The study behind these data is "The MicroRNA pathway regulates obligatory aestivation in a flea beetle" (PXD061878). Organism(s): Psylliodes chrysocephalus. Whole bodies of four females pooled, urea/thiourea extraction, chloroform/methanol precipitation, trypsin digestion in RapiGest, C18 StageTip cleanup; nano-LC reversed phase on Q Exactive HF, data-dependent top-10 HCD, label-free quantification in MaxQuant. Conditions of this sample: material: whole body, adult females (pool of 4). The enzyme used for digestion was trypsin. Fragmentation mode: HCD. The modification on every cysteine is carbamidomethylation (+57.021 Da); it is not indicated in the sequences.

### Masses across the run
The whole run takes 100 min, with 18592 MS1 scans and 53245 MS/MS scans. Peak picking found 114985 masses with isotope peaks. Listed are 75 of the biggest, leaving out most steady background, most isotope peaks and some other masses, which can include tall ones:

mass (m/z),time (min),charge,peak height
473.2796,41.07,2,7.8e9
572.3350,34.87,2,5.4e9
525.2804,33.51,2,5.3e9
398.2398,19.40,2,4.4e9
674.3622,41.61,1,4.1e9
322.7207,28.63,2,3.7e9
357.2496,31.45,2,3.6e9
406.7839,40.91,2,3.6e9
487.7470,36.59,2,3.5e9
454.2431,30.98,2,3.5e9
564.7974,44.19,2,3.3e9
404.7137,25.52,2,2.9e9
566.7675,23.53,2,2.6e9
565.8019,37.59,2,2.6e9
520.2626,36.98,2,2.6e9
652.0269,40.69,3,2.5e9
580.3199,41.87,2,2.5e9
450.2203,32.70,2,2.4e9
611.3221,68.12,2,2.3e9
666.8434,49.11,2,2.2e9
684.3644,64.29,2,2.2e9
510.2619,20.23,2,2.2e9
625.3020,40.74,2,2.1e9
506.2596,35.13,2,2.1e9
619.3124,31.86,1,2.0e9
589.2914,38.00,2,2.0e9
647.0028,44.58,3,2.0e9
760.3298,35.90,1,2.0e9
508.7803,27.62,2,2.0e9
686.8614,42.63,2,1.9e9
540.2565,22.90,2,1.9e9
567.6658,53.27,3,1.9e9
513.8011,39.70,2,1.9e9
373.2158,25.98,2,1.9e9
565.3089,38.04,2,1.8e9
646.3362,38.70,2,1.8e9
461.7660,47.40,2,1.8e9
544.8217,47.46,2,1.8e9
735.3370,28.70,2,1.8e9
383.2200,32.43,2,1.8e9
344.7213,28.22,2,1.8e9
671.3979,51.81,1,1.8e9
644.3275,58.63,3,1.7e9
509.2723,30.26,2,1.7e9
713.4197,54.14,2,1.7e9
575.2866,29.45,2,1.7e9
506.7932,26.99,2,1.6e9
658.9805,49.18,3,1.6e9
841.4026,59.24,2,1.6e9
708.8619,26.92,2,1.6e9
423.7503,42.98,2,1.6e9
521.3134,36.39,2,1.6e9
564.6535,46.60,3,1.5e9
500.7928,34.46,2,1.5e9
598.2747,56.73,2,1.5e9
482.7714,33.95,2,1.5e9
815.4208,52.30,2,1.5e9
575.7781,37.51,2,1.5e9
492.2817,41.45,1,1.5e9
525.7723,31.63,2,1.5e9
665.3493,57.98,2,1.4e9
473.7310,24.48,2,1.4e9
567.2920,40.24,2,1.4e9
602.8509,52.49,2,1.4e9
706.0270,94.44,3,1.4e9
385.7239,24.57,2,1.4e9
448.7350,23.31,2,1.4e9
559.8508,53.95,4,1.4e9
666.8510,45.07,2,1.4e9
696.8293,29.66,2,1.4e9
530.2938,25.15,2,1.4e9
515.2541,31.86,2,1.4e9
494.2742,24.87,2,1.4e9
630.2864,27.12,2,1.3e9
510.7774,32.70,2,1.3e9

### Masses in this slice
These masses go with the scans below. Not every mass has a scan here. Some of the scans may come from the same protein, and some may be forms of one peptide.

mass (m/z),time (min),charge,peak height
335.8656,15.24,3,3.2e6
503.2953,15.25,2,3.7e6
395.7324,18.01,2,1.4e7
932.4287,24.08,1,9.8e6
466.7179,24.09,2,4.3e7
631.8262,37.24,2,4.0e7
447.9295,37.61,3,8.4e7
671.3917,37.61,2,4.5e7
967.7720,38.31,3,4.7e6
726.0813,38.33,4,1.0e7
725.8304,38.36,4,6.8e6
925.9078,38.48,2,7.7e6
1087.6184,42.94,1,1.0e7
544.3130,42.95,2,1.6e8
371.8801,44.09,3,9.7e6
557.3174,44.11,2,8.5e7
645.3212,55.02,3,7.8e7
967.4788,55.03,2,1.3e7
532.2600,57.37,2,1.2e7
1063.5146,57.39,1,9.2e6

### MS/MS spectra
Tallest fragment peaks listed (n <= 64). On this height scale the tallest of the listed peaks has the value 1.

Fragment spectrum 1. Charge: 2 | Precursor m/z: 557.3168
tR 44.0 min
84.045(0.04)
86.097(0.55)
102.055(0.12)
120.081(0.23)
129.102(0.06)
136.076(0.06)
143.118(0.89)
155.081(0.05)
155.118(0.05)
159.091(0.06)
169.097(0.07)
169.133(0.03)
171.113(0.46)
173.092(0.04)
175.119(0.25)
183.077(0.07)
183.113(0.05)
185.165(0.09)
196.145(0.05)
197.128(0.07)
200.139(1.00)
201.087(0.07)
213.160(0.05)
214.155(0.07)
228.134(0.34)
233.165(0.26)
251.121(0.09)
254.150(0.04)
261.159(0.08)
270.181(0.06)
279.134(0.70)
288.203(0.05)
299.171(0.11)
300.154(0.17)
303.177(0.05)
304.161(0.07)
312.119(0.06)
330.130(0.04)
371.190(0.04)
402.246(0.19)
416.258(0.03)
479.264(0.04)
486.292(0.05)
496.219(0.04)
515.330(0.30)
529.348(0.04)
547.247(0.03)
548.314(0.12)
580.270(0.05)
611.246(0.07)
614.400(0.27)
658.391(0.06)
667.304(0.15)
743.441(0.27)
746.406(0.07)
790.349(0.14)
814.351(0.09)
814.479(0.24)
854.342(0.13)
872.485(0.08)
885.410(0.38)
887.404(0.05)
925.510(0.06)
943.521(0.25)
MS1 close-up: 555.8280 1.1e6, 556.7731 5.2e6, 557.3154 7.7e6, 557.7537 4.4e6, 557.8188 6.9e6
Assignments: y1 at 175.119 | y2 at 288.203 | y3 at 402.246 | y4 at 515.330 | y5 at 614.400 | y6 at 743.441 | y7 at 814.479 | y8 at 943.521 | b2 at 171.113 | b3 at 300.154 | b4 at 371.190 | y8-H2O at 925.510 | a2 at 143.118 | precursor-H2O²⁺ at 548.314 | internal EA-CO at 173.092 | internal EA-H2O at 183.077 | internal VI-CO at 185.165 | internal IN-CO at 200.139 | internal EA at 201.087 | internal VI at 213.160 | internal IN at 228.134 | internal EAE-H2O at 312.119 | internal EAE at 330.130 | E-H2O immonium at 84.045 | L/I immonium at 86.097 | E immonium at 102.055
Rank 1: GIEAEVINLR
Posterior probability: 0.99
From: Pyruvate dehydrogenase E1 component subunit beta (PSYICH_LOCUS291, A0A9P0CI83)

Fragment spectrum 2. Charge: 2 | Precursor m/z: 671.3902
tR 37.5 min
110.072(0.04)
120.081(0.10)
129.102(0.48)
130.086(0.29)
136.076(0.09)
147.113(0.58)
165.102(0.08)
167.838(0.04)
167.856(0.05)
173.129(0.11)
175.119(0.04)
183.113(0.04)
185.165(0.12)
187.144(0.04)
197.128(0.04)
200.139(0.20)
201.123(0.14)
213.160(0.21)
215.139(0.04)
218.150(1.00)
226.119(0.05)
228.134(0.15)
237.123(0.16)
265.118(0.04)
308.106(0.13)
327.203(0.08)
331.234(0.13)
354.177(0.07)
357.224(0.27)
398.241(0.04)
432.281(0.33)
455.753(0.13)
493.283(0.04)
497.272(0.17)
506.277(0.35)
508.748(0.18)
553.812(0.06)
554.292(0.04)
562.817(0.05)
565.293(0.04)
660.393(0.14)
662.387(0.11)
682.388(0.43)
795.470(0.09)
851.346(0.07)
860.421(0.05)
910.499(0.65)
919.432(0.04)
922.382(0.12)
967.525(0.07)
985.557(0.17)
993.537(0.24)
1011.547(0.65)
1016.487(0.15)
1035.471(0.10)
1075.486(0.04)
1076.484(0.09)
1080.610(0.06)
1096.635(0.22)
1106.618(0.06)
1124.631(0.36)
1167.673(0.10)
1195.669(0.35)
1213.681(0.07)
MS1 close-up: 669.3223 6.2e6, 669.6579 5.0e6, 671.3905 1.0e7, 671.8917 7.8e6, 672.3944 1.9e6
Assignments: y1 at 147.113 | y2 at 218.150 | y3 at 331.234 | y4 at 432.281 | y6 at 660.393 | y9 at 985.557 | y9²⁺ at 493.283 | b2 at 201.123 | b3 at 357.224 | b6 at 682.388 | b7 at 795.470 | b7²⁺ at 398.241 | b8 at 910.499 | b8²⁺ at 455.753 | b9 at 1011.547 | b9²⁺ at 506.277 | b10 at 1124.631 | b10²⁺ at 562.817 | b11 at 1195.669 | y1-H2O at 129.102 | y1-NH3 at 130.086 | y2-H2O at 200.139 | b2-H2O at 183.113 | b9-H2O at 993.537 | b9-H2O²⁺ at 497.272 | b10-H2O at 1106.618 | b10-H2O²⁺ at 553.812 | a2 at 173.129 | a10 at 1096.635 | a11 at 1167.673 | precursor-H2O²⁺ at 662.387 | internal TI-CO at 187.144 | internal TI-H2O at 197.128 | internal TI at 215.139
Rank 1: SLRPLDIDTIAK
Posterior probability: 0.99
From: Pyruvate dehydrogenase E1 component subunit beta (PSYICH_LOCUS291, A0A9P0CI83)

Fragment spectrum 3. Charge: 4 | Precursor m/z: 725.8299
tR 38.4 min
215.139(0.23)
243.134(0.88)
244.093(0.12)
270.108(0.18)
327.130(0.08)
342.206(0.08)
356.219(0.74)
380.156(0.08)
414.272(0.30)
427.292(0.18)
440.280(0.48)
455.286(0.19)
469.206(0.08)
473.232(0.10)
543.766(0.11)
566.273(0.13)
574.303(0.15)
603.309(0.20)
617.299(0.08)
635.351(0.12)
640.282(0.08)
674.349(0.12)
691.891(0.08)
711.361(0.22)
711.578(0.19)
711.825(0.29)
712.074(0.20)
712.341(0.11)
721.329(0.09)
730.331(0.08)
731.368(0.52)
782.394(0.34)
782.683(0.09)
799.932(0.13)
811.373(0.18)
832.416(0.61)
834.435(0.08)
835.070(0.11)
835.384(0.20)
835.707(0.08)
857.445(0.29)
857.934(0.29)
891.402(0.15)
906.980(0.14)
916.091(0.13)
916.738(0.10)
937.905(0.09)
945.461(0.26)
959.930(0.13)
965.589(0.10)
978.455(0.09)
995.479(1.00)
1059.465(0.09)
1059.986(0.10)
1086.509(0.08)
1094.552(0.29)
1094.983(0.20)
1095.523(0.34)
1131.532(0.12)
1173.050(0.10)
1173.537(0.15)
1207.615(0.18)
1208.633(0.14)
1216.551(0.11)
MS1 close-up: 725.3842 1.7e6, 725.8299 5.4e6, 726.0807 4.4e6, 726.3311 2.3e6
Assignments: y4 at 414.272 | y5 at 574.303 | y6 at 711.361 | y7 at 782.394 | y8 at 945.461 | y8²⁺ at 473.232 | y9 at 1131.532 | y9²⁺ at 566.273 | y15²⁺ at 891.402 | y16²⁺ at 959.930 | y16³⁺ at 640.282 | y18²⁺ at 1059.465 | y19²⁺ at 1094.983 | y19³⁺ at 730.331 | y21²⁺ at 1173.050 | y22²⁺ at 1216.551 | y22³⁺ at 811.373 | y26³⁺ at 916.091 | y27⁴⁺ at 711.578 | b3 at 270.108 | b4 at 327.130 | b6 at 469.206 | b5-H2O at 380.156 | precursor-H2O⁴⁺ at 721.329 | internal N(+0.98)GA at 244.093 | y27⁴⁺ iso1 at 711.825 | y27⁴⁺ iso2 at 712.074
Rank 1: GPN(+0.98)GAASGVAAQHSQCFGAWYAHCPGLK
Posterior probability: 0.95
From: Pyruvate dehydrogenase E1 component subunit beta (PSYICH_LOCUS291, A0A9P0CI83)

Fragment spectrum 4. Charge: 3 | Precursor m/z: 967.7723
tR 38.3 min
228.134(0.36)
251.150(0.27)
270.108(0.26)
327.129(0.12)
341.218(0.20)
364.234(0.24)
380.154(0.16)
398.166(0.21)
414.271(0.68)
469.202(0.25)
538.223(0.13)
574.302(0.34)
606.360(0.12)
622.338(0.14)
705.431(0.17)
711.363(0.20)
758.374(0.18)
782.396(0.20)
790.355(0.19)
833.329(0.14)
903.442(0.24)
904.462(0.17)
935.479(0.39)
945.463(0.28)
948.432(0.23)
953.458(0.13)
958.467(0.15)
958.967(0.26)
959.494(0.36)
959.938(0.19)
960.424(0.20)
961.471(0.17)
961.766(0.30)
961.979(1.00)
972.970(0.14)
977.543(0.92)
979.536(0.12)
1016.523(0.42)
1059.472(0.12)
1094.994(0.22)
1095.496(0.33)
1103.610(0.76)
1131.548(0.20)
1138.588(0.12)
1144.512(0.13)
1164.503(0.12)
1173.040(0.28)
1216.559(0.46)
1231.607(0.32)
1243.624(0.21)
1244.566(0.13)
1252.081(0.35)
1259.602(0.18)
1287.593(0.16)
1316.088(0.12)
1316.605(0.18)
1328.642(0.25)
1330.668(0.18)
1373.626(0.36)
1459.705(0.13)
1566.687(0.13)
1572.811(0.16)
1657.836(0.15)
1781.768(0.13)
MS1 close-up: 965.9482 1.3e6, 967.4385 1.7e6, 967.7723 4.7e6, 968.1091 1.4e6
Assignments: y4 at 414.271 | y5 at 574.302 | y6 at 711.363 | y7 at 782.396 | y8 at 945.463 | y9 at 1131.548 | y11 at 1259.602 | y13 at 1566.687 | y15 at 1781.768 | y16²⁺ at 959.938 | y18²⁺ at 1059.472 | y19²⁺ at 1094.994 | y20²⁺ at 1144.512 | y21²⁺ at 1173.040 | y22²⁺ at 1216.559 | y23²⁺ at 1252.081 | y24²⁺ at 1287.593 | y25²⁺ at 1316.088 | y26²⁺ at 1373.626 | y27³⁺ at 948.432 | b3 at 270.108 | b4 at 327.129 | b5 at 398.166 | b6 at 469.202 | b22²⁺ at 1095.496 | b5-H2O at 380.154 | b7-H2O at 538.223 | b15-H2O at 1316.605 | precursor-NH3³⁺ at 961.766 | internal GVA at 228.134
Rank 1: GPN(+0.98)GAASGVAAQHSQCFGAWYAHCPGLK at M+1
Posterior probability: 0.90
From: Pyruvate dehydrogenase E1 component subunit beta (PSYICH_LOCUS291, A0A9P0CI83)

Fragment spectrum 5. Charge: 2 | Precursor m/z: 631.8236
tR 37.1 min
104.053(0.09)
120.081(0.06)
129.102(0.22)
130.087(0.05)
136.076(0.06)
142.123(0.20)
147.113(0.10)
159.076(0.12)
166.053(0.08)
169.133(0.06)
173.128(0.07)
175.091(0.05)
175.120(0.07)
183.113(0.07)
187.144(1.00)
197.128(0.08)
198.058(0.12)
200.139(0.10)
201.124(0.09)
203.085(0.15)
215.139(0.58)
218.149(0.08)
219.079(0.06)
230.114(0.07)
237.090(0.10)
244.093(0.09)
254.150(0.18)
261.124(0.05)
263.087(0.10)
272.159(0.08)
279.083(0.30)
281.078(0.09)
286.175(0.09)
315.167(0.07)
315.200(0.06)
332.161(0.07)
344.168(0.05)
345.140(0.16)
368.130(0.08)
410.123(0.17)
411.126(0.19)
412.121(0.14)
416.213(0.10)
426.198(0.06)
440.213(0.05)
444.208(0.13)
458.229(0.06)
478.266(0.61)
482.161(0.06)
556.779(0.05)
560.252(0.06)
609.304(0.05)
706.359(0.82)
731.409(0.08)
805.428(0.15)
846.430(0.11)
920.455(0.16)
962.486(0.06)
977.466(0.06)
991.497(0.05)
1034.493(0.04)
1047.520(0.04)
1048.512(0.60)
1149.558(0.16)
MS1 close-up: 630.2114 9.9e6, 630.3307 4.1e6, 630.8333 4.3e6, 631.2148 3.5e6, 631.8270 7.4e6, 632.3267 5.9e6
Assignments: y1 at 147.113 | y2 at 218.149 | y4 at 478.266 | y5 at 609.304 | y6 at 706.359 | y7 at 805.428 | y8 at 920.455 | y9 at 991.497 | y10 at 1048.512 | y11 at 1149.558 | b2 at 215.139 | b3 at 272.159 | b5 at 458.229 | y1-H2O at 129.102 | y1-NH3 at 130.087 | y2-H2O at 200.139 | y2-NH3 at 201.124 | b2-H2O at 197.128 | b3-H2O at 254.150 | b5-H2O at 440.213 | a2 at 187.144 | internal TG at 159.076 | internal TGA at 230.114 | internal GAD at 244.093 | internal PY at 261.124 | internal PYA at 332.161 | internal TGAD at 345.140 | internal PMPYA at 560.252 | M immonium at 104.053 | Y immonium at 136.076
Rank 1: ITGADVPMPYAK
Posterior probability: 0.99
From: Pyruvate dehydrogenase E1 component subunit beta (PSYICH_LOCUS291, A0A9P0CI83)

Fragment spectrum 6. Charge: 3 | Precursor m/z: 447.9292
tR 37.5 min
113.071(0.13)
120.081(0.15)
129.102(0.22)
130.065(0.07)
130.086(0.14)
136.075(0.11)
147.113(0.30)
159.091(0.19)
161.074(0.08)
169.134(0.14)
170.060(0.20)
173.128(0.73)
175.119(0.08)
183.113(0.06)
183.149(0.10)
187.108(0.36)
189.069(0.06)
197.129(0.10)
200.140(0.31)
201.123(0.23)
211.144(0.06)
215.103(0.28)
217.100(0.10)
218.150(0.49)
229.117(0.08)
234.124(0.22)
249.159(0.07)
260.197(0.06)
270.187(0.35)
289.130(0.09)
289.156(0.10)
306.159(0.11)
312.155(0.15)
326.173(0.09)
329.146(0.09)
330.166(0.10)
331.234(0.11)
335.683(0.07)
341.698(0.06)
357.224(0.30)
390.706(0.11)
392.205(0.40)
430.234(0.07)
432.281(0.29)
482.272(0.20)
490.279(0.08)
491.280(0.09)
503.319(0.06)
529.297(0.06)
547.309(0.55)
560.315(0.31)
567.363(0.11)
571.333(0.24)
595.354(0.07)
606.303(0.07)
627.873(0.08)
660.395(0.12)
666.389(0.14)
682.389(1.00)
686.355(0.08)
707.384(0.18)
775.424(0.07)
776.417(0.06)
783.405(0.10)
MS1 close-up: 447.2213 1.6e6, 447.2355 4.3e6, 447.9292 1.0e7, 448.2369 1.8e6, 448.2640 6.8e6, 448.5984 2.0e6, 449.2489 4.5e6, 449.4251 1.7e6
The same neutral mass as scan 2, at another charge and at about the same time. Shared peaks include that scan's b2, b3, b6, y1, y2, y3, y4 and y6.
Assignments: y1 at 147.113 | y2 at 218.150 | y3 at 331.234 | y4 at 432.281 | y5 at 547.309 | y6 at 660.395 | y7 at 775.424 | y10²⁺ at 571.333 | y11²⁺ at 627.873 | b2 at 201.123 | b3 at 357.224 | b5 at 567.363 | b6 at 682.389 | b6²⁺ at 341.698 | y1-H2O at 129.102 | y1-NH3 at 130.086 | y2-H2O at 200.140 | y5-H2O at 529.297 | b2-H2O at 183.113 | a2 at 173.128 | internal PL-CO at 183.149 | internal PL at 211.144 | internal LD at 229.117 | internal IDT-H2O at 312.155 | internal PLD at 326.173 | internal IDT at 330.166 | internal RPLD at 482.272
Rank 1: SLRPLDIDTIAK
Posterior probability: 0.99
From: Pyruvate dehydrogenase E1 component subunit beta (PSYICH_LOCUS291, A0A9P0CI83)

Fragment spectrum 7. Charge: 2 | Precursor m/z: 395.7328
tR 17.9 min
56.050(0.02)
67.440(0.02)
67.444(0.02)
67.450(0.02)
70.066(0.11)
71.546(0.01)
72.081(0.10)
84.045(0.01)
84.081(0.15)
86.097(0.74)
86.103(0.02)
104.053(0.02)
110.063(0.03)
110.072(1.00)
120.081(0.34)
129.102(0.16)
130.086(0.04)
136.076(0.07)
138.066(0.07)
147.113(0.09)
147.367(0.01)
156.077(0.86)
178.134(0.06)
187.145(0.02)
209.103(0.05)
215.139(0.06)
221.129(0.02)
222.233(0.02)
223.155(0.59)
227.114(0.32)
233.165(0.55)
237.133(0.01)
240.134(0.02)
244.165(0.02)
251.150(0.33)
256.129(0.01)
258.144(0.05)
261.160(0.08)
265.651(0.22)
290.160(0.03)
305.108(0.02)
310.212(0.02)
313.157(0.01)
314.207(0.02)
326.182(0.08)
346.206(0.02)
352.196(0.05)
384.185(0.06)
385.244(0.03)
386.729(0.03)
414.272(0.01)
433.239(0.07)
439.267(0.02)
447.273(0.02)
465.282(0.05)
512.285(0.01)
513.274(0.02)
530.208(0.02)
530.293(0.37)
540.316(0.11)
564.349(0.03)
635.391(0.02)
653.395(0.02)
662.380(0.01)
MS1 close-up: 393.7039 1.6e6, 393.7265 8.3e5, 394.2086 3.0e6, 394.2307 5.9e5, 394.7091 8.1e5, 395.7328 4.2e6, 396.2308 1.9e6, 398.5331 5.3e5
Assignments: y1 at 156.077 | y2 at 227.114 | y3 at 326.182 | y4 at 439.267 | y5 at 540.316 | y6 at 653.395 | b2 at 251.150 | b3 at 352.196 | b4 at 465.282 | b5 at 564.349 | b6 at 635.391 | y1-H2O at 138.066 | y2-H2O at 209.103 | b4-H2O at 447.273 | a2 at 223.155 | precursor-H2O²⁺ at 386.729 | internal IT-CO at 187.145 | internal IT at 215.139 | internal TLV at 314.207 | internal TLVA at 385.244 | V immonium at 72.081 | L/I immonium at 86.097 | H immonium at 110.072
Rank 1: HITLVAH
Posterior probability: 0.99
From: Pyruvate dehydrogenase E1 component subunit beta (PSYICH_LOCUS291, A0A9P0CI83)

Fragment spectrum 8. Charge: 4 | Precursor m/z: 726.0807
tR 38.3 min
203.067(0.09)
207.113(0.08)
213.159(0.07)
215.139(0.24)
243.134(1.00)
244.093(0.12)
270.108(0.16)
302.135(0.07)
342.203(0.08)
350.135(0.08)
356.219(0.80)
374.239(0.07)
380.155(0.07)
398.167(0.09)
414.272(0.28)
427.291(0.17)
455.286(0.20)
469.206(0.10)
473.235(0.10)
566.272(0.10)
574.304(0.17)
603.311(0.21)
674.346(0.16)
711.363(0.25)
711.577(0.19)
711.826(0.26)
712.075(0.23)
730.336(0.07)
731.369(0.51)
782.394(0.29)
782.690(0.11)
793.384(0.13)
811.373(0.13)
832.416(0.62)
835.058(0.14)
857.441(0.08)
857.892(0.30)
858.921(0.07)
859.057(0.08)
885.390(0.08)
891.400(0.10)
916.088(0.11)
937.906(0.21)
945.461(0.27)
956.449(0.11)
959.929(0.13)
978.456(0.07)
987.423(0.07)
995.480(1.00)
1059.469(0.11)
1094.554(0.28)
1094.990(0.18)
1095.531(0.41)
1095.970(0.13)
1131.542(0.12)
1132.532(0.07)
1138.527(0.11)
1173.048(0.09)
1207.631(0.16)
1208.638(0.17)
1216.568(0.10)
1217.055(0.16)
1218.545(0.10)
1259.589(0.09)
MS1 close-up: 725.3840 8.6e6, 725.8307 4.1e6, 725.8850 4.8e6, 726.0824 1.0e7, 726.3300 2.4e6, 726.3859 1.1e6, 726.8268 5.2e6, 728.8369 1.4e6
Assignments: y4 at 414.272 | y5 at 574.304 | y6 at 711.363 | y7 at 782.394 | y8 at 945.461 | y8²⁺ at 473.235 | y9 at 1131.542 | y9²⁺ at 566.272 | y11 at 1259.589 | y15²⁺ at 891.400 | y16²⁺ at 959.929 | y18²⁺ at 1059.469 | y19²⁺ at 1094.990 | y19³⁺ at 730.336 | y21²⁺ at 1173.048 | y22²⁺ at 1216.568 | y22³⁺ at 811.373 | y23³⁺ at 835.058 | y26³⁺ at 916.088 | y27⁴⁺ at 711.577 | b3 at 270.108 | b5 at 398.167 | b6 at 469.206 | b19²⁺ at 885.390 | b5-H2O at 380.155 | internal N(+0.98)GA at 244.093 | y27⁴⁺ iso1 at 711.826 | y27⁴⁺ iso2 at 712.075
Rank 1: GPN(+0.98)GAASGVAAQHSQCFGAWYAHCPGLK at M+1
Posterior probability: 0.90
From: Pyruvate dehydrogenase E1 component subunit beta (PSYICH_LOCUS291, A0A9P0CI83)

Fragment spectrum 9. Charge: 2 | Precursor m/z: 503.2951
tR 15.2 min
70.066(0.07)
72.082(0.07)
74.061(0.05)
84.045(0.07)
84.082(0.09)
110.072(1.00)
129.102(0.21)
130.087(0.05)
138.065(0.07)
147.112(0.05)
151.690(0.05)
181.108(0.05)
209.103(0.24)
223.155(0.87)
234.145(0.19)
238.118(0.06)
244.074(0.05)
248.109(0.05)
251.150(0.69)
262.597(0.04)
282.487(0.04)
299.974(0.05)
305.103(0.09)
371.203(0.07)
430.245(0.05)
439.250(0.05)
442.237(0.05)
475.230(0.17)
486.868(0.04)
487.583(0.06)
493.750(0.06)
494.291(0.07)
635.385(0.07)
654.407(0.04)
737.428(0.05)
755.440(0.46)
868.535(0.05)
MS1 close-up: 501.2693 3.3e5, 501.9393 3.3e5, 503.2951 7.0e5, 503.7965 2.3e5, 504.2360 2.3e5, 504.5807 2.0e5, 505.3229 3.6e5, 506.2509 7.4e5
Compared with scan 7, the neutral mass is about 215.12 Da heavier. Recurring here: scan 7's b2 and b6. Shifted by that mass: scan 7's y1 to 371.203 (y3 here), y2 to 442.237 (y4 here), y5 to 755.440 (y7 here), y6 to 868.535 (y8 here).
Assignments: y1 at 147.112 | y2 at 234.145 | y3 at 371.203 | y4 at 442.237 | y7 at 755.440 | y8 at 868.535 | b2 at 251.150 | b6 at 635.385 | b8²⁺ at 430.245 | y1-H2O at 129.102 | y1-NH3 at 130.087 | y7-H2O at 737.428 | a2 at 223.155 | precursor-H2O²⁺ at 494.291 | internal AH-CO at 181.108 | internal AH at 209.103 | V immonium at 72.082 | T immonium at 74.061 | K-NH3 immonium at 84.082 | H immonium at 110.072
Rank 1: HITLVAHSK
Posterior probability: 0.99
From: Pyruvate dehydrogenase E1 component subunit beta (PSYICH_LOCUS291, A0A9P0CI83)

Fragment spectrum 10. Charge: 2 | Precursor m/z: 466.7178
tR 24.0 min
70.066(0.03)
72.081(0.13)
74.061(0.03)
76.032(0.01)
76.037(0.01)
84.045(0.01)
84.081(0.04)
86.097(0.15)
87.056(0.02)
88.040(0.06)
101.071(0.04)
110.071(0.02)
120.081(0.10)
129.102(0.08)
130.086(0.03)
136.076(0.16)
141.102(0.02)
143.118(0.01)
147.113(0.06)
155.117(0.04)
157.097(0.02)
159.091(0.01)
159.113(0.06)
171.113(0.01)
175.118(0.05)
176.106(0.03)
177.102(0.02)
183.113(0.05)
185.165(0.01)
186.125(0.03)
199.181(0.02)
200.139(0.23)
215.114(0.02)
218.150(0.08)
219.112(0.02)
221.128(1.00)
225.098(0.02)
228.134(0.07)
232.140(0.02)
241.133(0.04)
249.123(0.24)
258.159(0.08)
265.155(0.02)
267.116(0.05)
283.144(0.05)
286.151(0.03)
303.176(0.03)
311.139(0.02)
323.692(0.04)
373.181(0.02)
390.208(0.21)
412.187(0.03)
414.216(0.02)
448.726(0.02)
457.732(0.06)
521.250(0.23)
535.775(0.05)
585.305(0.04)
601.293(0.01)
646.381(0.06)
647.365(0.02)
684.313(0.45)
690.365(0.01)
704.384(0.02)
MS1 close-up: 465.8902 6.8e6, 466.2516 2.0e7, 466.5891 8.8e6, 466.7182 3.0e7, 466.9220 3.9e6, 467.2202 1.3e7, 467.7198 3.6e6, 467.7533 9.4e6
Assignments: y1 at 175.118 | y2 at 232.140 | y3 at 303.176 | y4 at 390.208 | y5 at 521.250 | y6 at 684.313 | b2 at 249.123 | b3 at 412.187 | y2-NH3 at 215.114 | y3-NH3 at 286.151 | y4-NH3 at 373.181 | a1 at 74.061 | a2 at 221.128 | internal FY-CO at 283.144 | internal FY at 311.139 | F immonium at 120.081 | Y immonium at 136.076
Rank 1: TFYMSAGR
Posterior probability: 0.99
From: Pyruvate dehydrogenase E1 component subunit beta (PSYICH_LOCUS291, A0A9P0CI83)

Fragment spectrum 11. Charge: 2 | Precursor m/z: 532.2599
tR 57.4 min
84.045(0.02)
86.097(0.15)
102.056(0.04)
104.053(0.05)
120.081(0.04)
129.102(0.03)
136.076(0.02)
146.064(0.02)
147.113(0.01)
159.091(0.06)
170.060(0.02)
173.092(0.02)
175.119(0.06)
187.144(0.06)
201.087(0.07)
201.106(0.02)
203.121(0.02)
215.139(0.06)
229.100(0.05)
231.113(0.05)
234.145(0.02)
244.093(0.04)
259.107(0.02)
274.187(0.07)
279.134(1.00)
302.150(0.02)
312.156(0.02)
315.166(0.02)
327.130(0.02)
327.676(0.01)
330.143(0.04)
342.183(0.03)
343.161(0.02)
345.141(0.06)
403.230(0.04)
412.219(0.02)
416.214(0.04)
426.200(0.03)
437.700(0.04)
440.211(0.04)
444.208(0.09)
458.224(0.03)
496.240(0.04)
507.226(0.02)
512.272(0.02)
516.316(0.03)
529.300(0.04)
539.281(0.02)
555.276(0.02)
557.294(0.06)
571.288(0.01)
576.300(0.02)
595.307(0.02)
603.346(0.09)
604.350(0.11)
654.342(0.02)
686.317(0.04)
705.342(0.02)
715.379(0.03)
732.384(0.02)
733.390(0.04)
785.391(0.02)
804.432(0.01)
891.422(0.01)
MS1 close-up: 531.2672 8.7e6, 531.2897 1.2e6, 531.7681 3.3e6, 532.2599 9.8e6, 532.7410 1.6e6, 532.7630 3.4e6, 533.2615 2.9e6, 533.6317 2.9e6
Against scan 5, this peptide measures about 199.13 Da lighter. Shared peaks include scan 5's b2 and b5. Shifted by that mass: scan 5's y4 to 279.134 (y2 here), y6 to 507.226 (y4 here).
Assignments: y2 at 279.134 | y4 at 507.226 | b2 at 215.139 | b5 at 458.224 | b6 at 557.294 | b7 at 654.342 | b8 at 785.391 | b5-H2O at 440.211 | b6-H2O at 539.281 | a2 at 187.144 | a6 at 529.300 | internal PM-CO at 201.106 | internal PM at 229.100 | internal GAD at 244.093 | internal DVP at 312.156 | internal GADV at 343.161 | internal TGAD at 345.141 | L/I immonium at 86.097 | M immonium at 104.053 | Y immonium at 136.076
Rank 1: ITGADVPMPY
Posterior probability: 0.98
From: Pyruvate dehydrogenase E1 component subunit beta (PSYICH_LOCUS291, A0A9P0CI83)

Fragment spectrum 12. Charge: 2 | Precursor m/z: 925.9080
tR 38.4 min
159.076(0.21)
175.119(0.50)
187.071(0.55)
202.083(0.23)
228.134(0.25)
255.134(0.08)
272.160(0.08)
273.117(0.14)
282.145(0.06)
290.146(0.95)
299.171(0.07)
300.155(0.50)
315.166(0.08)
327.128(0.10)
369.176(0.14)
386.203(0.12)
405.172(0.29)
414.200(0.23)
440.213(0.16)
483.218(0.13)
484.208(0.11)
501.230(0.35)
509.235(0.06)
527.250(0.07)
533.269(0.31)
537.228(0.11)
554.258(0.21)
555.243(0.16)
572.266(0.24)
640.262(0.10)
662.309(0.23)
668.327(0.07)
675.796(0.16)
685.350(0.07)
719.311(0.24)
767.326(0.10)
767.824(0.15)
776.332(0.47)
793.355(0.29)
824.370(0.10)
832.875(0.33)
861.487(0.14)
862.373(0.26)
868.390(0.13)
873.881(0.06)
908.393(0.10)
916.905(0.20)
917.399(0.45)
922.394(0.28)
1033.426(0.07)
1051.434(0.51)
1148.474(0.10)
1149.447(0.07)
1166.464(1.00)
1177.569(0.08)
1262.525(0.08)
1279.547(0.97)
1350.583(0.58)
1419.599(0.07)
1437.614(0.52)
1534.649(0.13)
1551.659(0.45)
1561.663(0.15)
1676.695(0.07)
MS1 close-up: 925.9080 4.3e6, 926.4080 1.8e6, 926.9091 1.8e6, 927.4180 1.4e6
Assignments: y1 at 175.119 | y2 at 290.146 | y3 at 405.172 | y4 at 533.269 | y5 at 662.309 | y6 at 793.355 | y7 at 922.394 | y8 at 1051.434 | y9 at 1166.464 | y10 at 1279.547 | y11 at 1350.583 | y11²⁺ at 675.796 | y12 at 1437.614 | y12²⁺ at 719.311 | y13 at 1551.659 | y13²⁺ at 776.332 | y14²⁺ at 832.875 | y15²⁺ at 868.390 | b2 at 187.071 | b3 at 300.155 | b4 at 414.200 | b5 at 501.230 | b6 at 572.266 | b7 at 685.350 | b14 at 1561.663 | b15 at 1676.695 | y2-NH3 at 273.117 | y8-H2O at 1033.426 | y10-NH3 at 1262.525 | y12-H2O at 1419.599 | y13-H2O²⁺ at 767.326 | y13-NH3²⁺ at 767.824 | y14-NH3²⁺ at 824.370 | b3-H2O at 282.145 | b5-H2O at 483.218 | b5-NH3 at 484.208 | b6-H2O at 554.258 | b6-NH3 at 555.243 | b7-NH3 at 668.327 | a2 at 159.076 | a3 at 272.160 | a4 at 386.203 | precursor-H2O²⁺ at 916.905 | precursor-NH3²⁺ at 917.399 | internal NS at 202.083 | internal LN at 228.134 | internal ALN at 299.171 | internal LNS at 315.166
Rank 1: DALNSALDEEMEKDDR
Posterior probability: 0.99
From: Pyruvate dehydrogenase E1 component subunit beta (PSYICH_LOCUS291, A0A9P0CI83)

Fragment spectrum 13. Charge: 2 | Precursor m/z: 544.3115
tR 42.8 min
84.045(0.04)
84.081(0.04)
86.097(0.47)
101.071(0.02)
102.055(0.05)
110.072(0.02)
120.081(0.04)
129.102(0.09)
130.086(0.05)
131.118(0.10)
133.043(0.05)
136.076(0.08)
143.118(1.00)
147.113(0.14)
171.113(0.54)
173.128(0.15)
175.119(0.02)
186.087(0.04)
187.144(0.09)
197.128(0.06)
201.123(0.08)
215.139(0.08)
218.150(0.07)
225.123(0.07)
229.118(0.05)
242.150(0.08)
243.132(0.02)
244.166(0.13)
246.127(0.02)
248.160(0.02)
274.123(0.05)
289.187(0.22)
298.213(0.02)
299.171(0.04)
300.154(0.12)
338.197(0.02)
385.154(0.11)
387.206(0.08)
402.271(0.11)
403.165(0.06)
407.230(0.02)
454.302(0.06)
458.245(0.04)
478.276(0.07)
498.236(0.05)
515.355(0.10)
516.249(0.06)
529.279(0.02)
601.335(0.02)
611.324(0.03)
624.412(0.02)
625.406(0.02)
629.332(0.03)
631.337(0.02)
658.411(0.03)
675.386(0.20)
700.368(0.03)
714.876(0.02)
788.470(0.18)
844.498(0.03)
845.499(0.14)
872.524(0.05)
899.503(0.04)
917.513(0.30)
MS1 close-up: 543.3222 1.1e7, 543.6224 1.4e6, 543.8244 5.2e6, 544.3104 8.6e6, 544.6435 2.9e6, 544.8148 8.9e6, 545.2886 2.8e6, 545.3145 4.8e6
Assignments: y1 at 147.113 | y2 at 218.150 | y3 at 289.187 | y4 at 402.271 | y5 at 515.355 | y6 at 675.386 | y6²⁺ at 338.197 | y7 at 788.470 | y8 at 917.513 | b2 at 171.113 | b3 at 300.154 | y1-H2O at 129.102 | y1-NH3 at 130.086 | y2-NH3 at 201.123 | y8-H2O at 899.503 | a2 at 143.118 | internal EL-CO at 215.139 | internal EL-H2O at 225.123 | internal VE at 229.118 | internal EL at 243.132 | internal LC-CO at 246.127 | internal LC at 274.123 | internal LIA at 298.213 | internal ELC-H2O at 385.154 | internal LCL at 387.206 | internal ELC at 403.165 | internal CLIA at 458.245 | internal ELCL at 516.249 | E-H2O immonium at 84.045 | K-NH3 immonium at 84.081 | L/I immonium at 86.097 | E immonium at 102.055 | C(cam) immonium at 133.043
Rank 1: AVELCLIAAK
Posterior probability: 0.99
From: Pyruvate dehydrogenase E1 component subunit beta (PSYICH_LOCUS291, A0A9P0CI83)

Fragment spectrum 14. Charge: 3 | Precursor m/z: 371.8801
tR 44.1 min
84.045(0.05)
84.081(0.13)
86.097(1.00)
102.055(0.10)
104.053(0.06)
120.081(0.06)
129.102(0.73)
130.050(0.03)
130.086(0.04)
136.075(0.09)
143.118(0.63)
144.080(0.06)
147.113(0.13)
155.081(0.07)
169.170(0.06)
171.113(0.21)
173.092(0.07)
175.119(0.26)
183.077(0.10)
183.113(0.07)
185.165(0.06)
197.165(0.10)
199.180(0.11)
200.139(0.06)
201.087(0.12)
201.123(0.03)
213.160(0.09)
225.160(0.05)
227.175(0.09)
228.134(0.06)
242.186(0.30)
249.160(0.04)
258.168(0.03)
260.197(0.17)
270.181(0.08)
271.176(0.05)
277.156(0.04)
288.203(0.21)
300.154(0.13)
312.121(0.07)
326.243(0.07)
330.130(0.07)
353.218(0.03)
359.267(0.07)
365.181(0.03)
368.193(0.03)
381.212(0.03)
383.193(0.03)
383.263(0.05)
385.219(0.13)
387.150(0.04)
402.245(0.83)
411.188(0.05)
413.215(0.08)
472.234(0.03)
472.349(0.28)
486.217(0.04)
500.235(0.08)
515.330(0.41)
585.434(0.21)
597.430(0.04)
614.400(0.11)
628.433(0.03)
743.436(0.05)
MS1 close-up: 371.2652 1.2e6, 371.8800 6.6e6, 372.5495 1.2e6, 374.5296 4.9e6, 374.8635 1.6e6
Same neutral mass as scan 1, at another charge and at about the same time. The peaks in common include that scan's b2, b3, y1, y2, y3, y4, y5 and y6.
Assignments: y1 at 175.119 | y2 at 288.203 | y3 at 402.245 | y4 at 515.330 | y4²⁺ at 258.168 | y5 at 614.400 | y6 at 743.436 | b2 at 171.113 | b3 at 300.154 | b5 at 500.235 | y2-NH3 at 271.176 | y3-NH3 at 385.219 | a2 at 143.118 | internal EA-CO at 173.092 | internal EA-H2O at 183.077 | internal VI-CO at 185.165 | internal IN-CO at 200.139 | internal EA at 201.087 | internal VI at 213.160 | internal IN at 228.134 | internal EAE-H2O at 312.121 | internal EAE at 330.130 | E-H2O immonium at 84.045 | L/I immonium at 86.097 | E immonium at 102.055
Rank 1: GIEAEVINLR
Posterior probability: 0.99
From: Pyruvate dehydrogenase E1 component subunit beta (PSYICH_LOCUS291, A0A9P0CI83)

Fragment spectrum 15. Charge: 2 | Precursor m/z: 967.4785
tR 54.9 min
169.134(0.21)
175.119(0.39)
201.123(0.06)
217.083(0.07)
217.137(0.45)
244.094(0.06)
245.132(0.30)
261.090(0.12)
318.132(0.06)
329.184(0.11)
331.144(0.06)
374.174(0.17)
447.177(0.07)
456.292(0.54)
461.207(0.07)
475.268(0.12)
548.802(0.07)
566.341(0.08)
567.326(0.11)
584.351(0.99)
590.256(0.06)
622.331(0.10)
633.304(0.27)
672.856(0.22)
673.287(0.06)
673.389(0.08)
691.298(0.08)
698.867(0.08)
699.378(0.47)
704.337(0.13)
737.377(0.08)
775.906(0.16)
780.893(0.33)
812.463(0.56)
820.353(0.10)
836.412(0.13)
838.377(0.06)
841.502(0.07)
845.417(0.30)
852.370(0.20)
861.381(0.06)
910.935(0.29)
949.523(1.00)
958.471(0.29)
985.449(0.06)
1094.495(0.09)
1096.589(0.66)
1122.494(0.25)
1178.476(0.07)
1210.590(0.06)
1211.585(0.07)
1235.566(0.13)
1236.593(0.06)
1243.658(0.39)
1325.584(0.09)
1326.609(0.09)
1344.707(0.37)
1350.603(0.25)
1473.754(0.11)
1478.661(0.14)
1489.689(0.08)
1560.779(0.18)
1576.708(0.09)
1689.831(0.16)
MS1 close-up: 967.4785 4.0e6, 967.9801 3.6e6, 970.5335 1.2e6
Assignments: y1 at 175.119 | y4 at 456.292 | y5 at 584.351 | y6 at 699.378 | y7 at 812.463 | y8 at 949.523 | y8²⁺ at 475.268 | y9 at 1096.589 | y9²⁺ at 548.802 | y10 at 1243.658 | y10²⁺ at 622.331 | y11 at 1344.707 | y11²⁺ at 672.856 | y12 at 1473.754 | y12²⁺ at 737.377 | y13 at 1560.779 | y13²⁺ at 780.893 | y14 at 1689.831 | y14²⁺ at 845.417 | y15²⁺ at 910.935 | b2 at 245.132 | b3 at 374.174 | b4 at 461.207 | b6 at 691.298 | b9 at 1122.494 | b10 at 1235.566 | b11 at 1350.603 | b12 at 1478.661 | y5-NH3 at 567.326 | y14-H2O²⁺ at 836.412 | b6-H2O at 673.287 | b7-H2O at 820.353 | a2 at 217.137 | a9 at 1094.495 | precursor-H2O²⁺ at 958.471 | internal ES at 217.083 | internal DQ at 244.094 | internal ME at 261.090 | internal SET at 318.132
Rank 1: IMESETFFHLDQPAIR
Posterior probability: 0.99
From: Pyruvate dehydrogenase E1 component subunit beta (PSYICH_LOCUS291, A0A9P0CI83)

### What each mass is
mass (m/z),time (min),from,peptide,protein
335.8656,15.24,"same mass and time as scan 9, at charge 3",HITLVAHSK,Pyruvate dehydrogenase E1 component subunit beta (A0A9P0CI83)
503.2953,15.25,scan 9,HITLVAHSK,Pyruvate dehydrogenase E1 component subunit beta (A0A9P0CI83)
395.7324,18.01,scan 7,HITLVAH,Pyruvate dehydrogenase E1 component subunit beta (A0A9P0CI83)
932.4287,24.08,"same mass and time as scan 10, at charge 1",TFYMSAGR,Pyruvate dehydrogenase E1 component subunit beta (A0A9P0CI83)
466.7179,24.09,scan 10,TFYMSAGR,Pyruvate dehydrogenase E1 component subunit beta (A0A9P0CI83)
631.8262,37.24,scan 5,ITGADVPMPYAK,Pyruvate dehydrogenase E1 component subunit beta (A0A9P0CI83)
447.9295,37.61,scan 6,SLRPLDIDTIAK,Pyruvate dehydrogenase E1 component subunit beta (A0A9P0CI83)
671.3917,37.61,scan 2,SLRPLDIDTIAK,Pyruvate dehydrogenase E1 component subunit beta (A0A9P0CI83)
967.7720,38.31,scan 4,GPN(+0.98)GAASGVAAQHSQCFGAWYAHCPGLK at M+1,Pyruvate dehydrogenase E1 component subunit beta (A0A9P0CI83)
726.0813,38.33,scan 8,GPN(+0.98)GAASGVAAQHSQCFGAWYAHCPGLK at M+1,Pyruvate dehydrogenase E1 component subunit beta (A0A9P0CI83)
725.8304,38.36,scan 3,GPN(+0.98)GAASGVAAQHSQCFGAWYAHCPGLK,Pyruvate dehydrogenase E1 component subunit beta (A0A9P0CI83)
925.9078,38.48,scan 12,DALNSALDEEMEKDDR,Pyruvate dehydrogenase E1 component subunit beta (A0A9P0CI83)
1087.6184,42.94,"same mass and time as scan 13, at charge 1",AVELCLIAAK,Pyruvate dehydrogenase E1 component subunit beta (A0A9P0CI83)
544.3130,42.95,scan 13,AVELCLIAAK,Pyruvate dehydrogenase E1 component subunit beta (A0A9P0CI83)
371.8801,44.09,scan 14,GIEAEVINLR,Pyruvate dehydrogenase E1 component subunit beta (A0A9P0CI83)
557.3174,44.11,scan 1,GIEAEVINLR,Pyruvate dehydrogenase E1 component subunit beta (A0A9P0CI83)
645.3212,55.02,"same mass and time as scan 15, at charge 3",IMESETFFHLDQPAIR,Pyruvate dehydrogenase E1 component subunit beta (A0A9P0CI83)
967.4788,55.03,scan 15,IMESETFFHLDQPAIR,Pyruvate dehydrogenase E1 component subunit beta (A0A9P0CI83)
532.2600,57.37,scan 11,ITGADVPMPY,Pyruvate dehydrogenase E1 component subunit beta (A0A9P0CI83)
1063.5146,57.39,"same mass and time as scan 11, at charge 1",ITGADVPMPY,Pyruvate dehydrogenase E1 component subunit beta (A0A9P0CI83)

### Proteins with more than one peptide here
- Scans 1, 2, 3, 4, 5, 6, 7, 8, 9, 10, 11, 12, 13, 14 and 15: 11 peptides of Pyruvate dehydrogenase E1 component subunit beta (PSYICH_LOCUS291, A0A9P0CI83). These scans cover residues 37-52, 130-137, 146-173, 236-254, 260-281 and 309-336 of its 360 residues.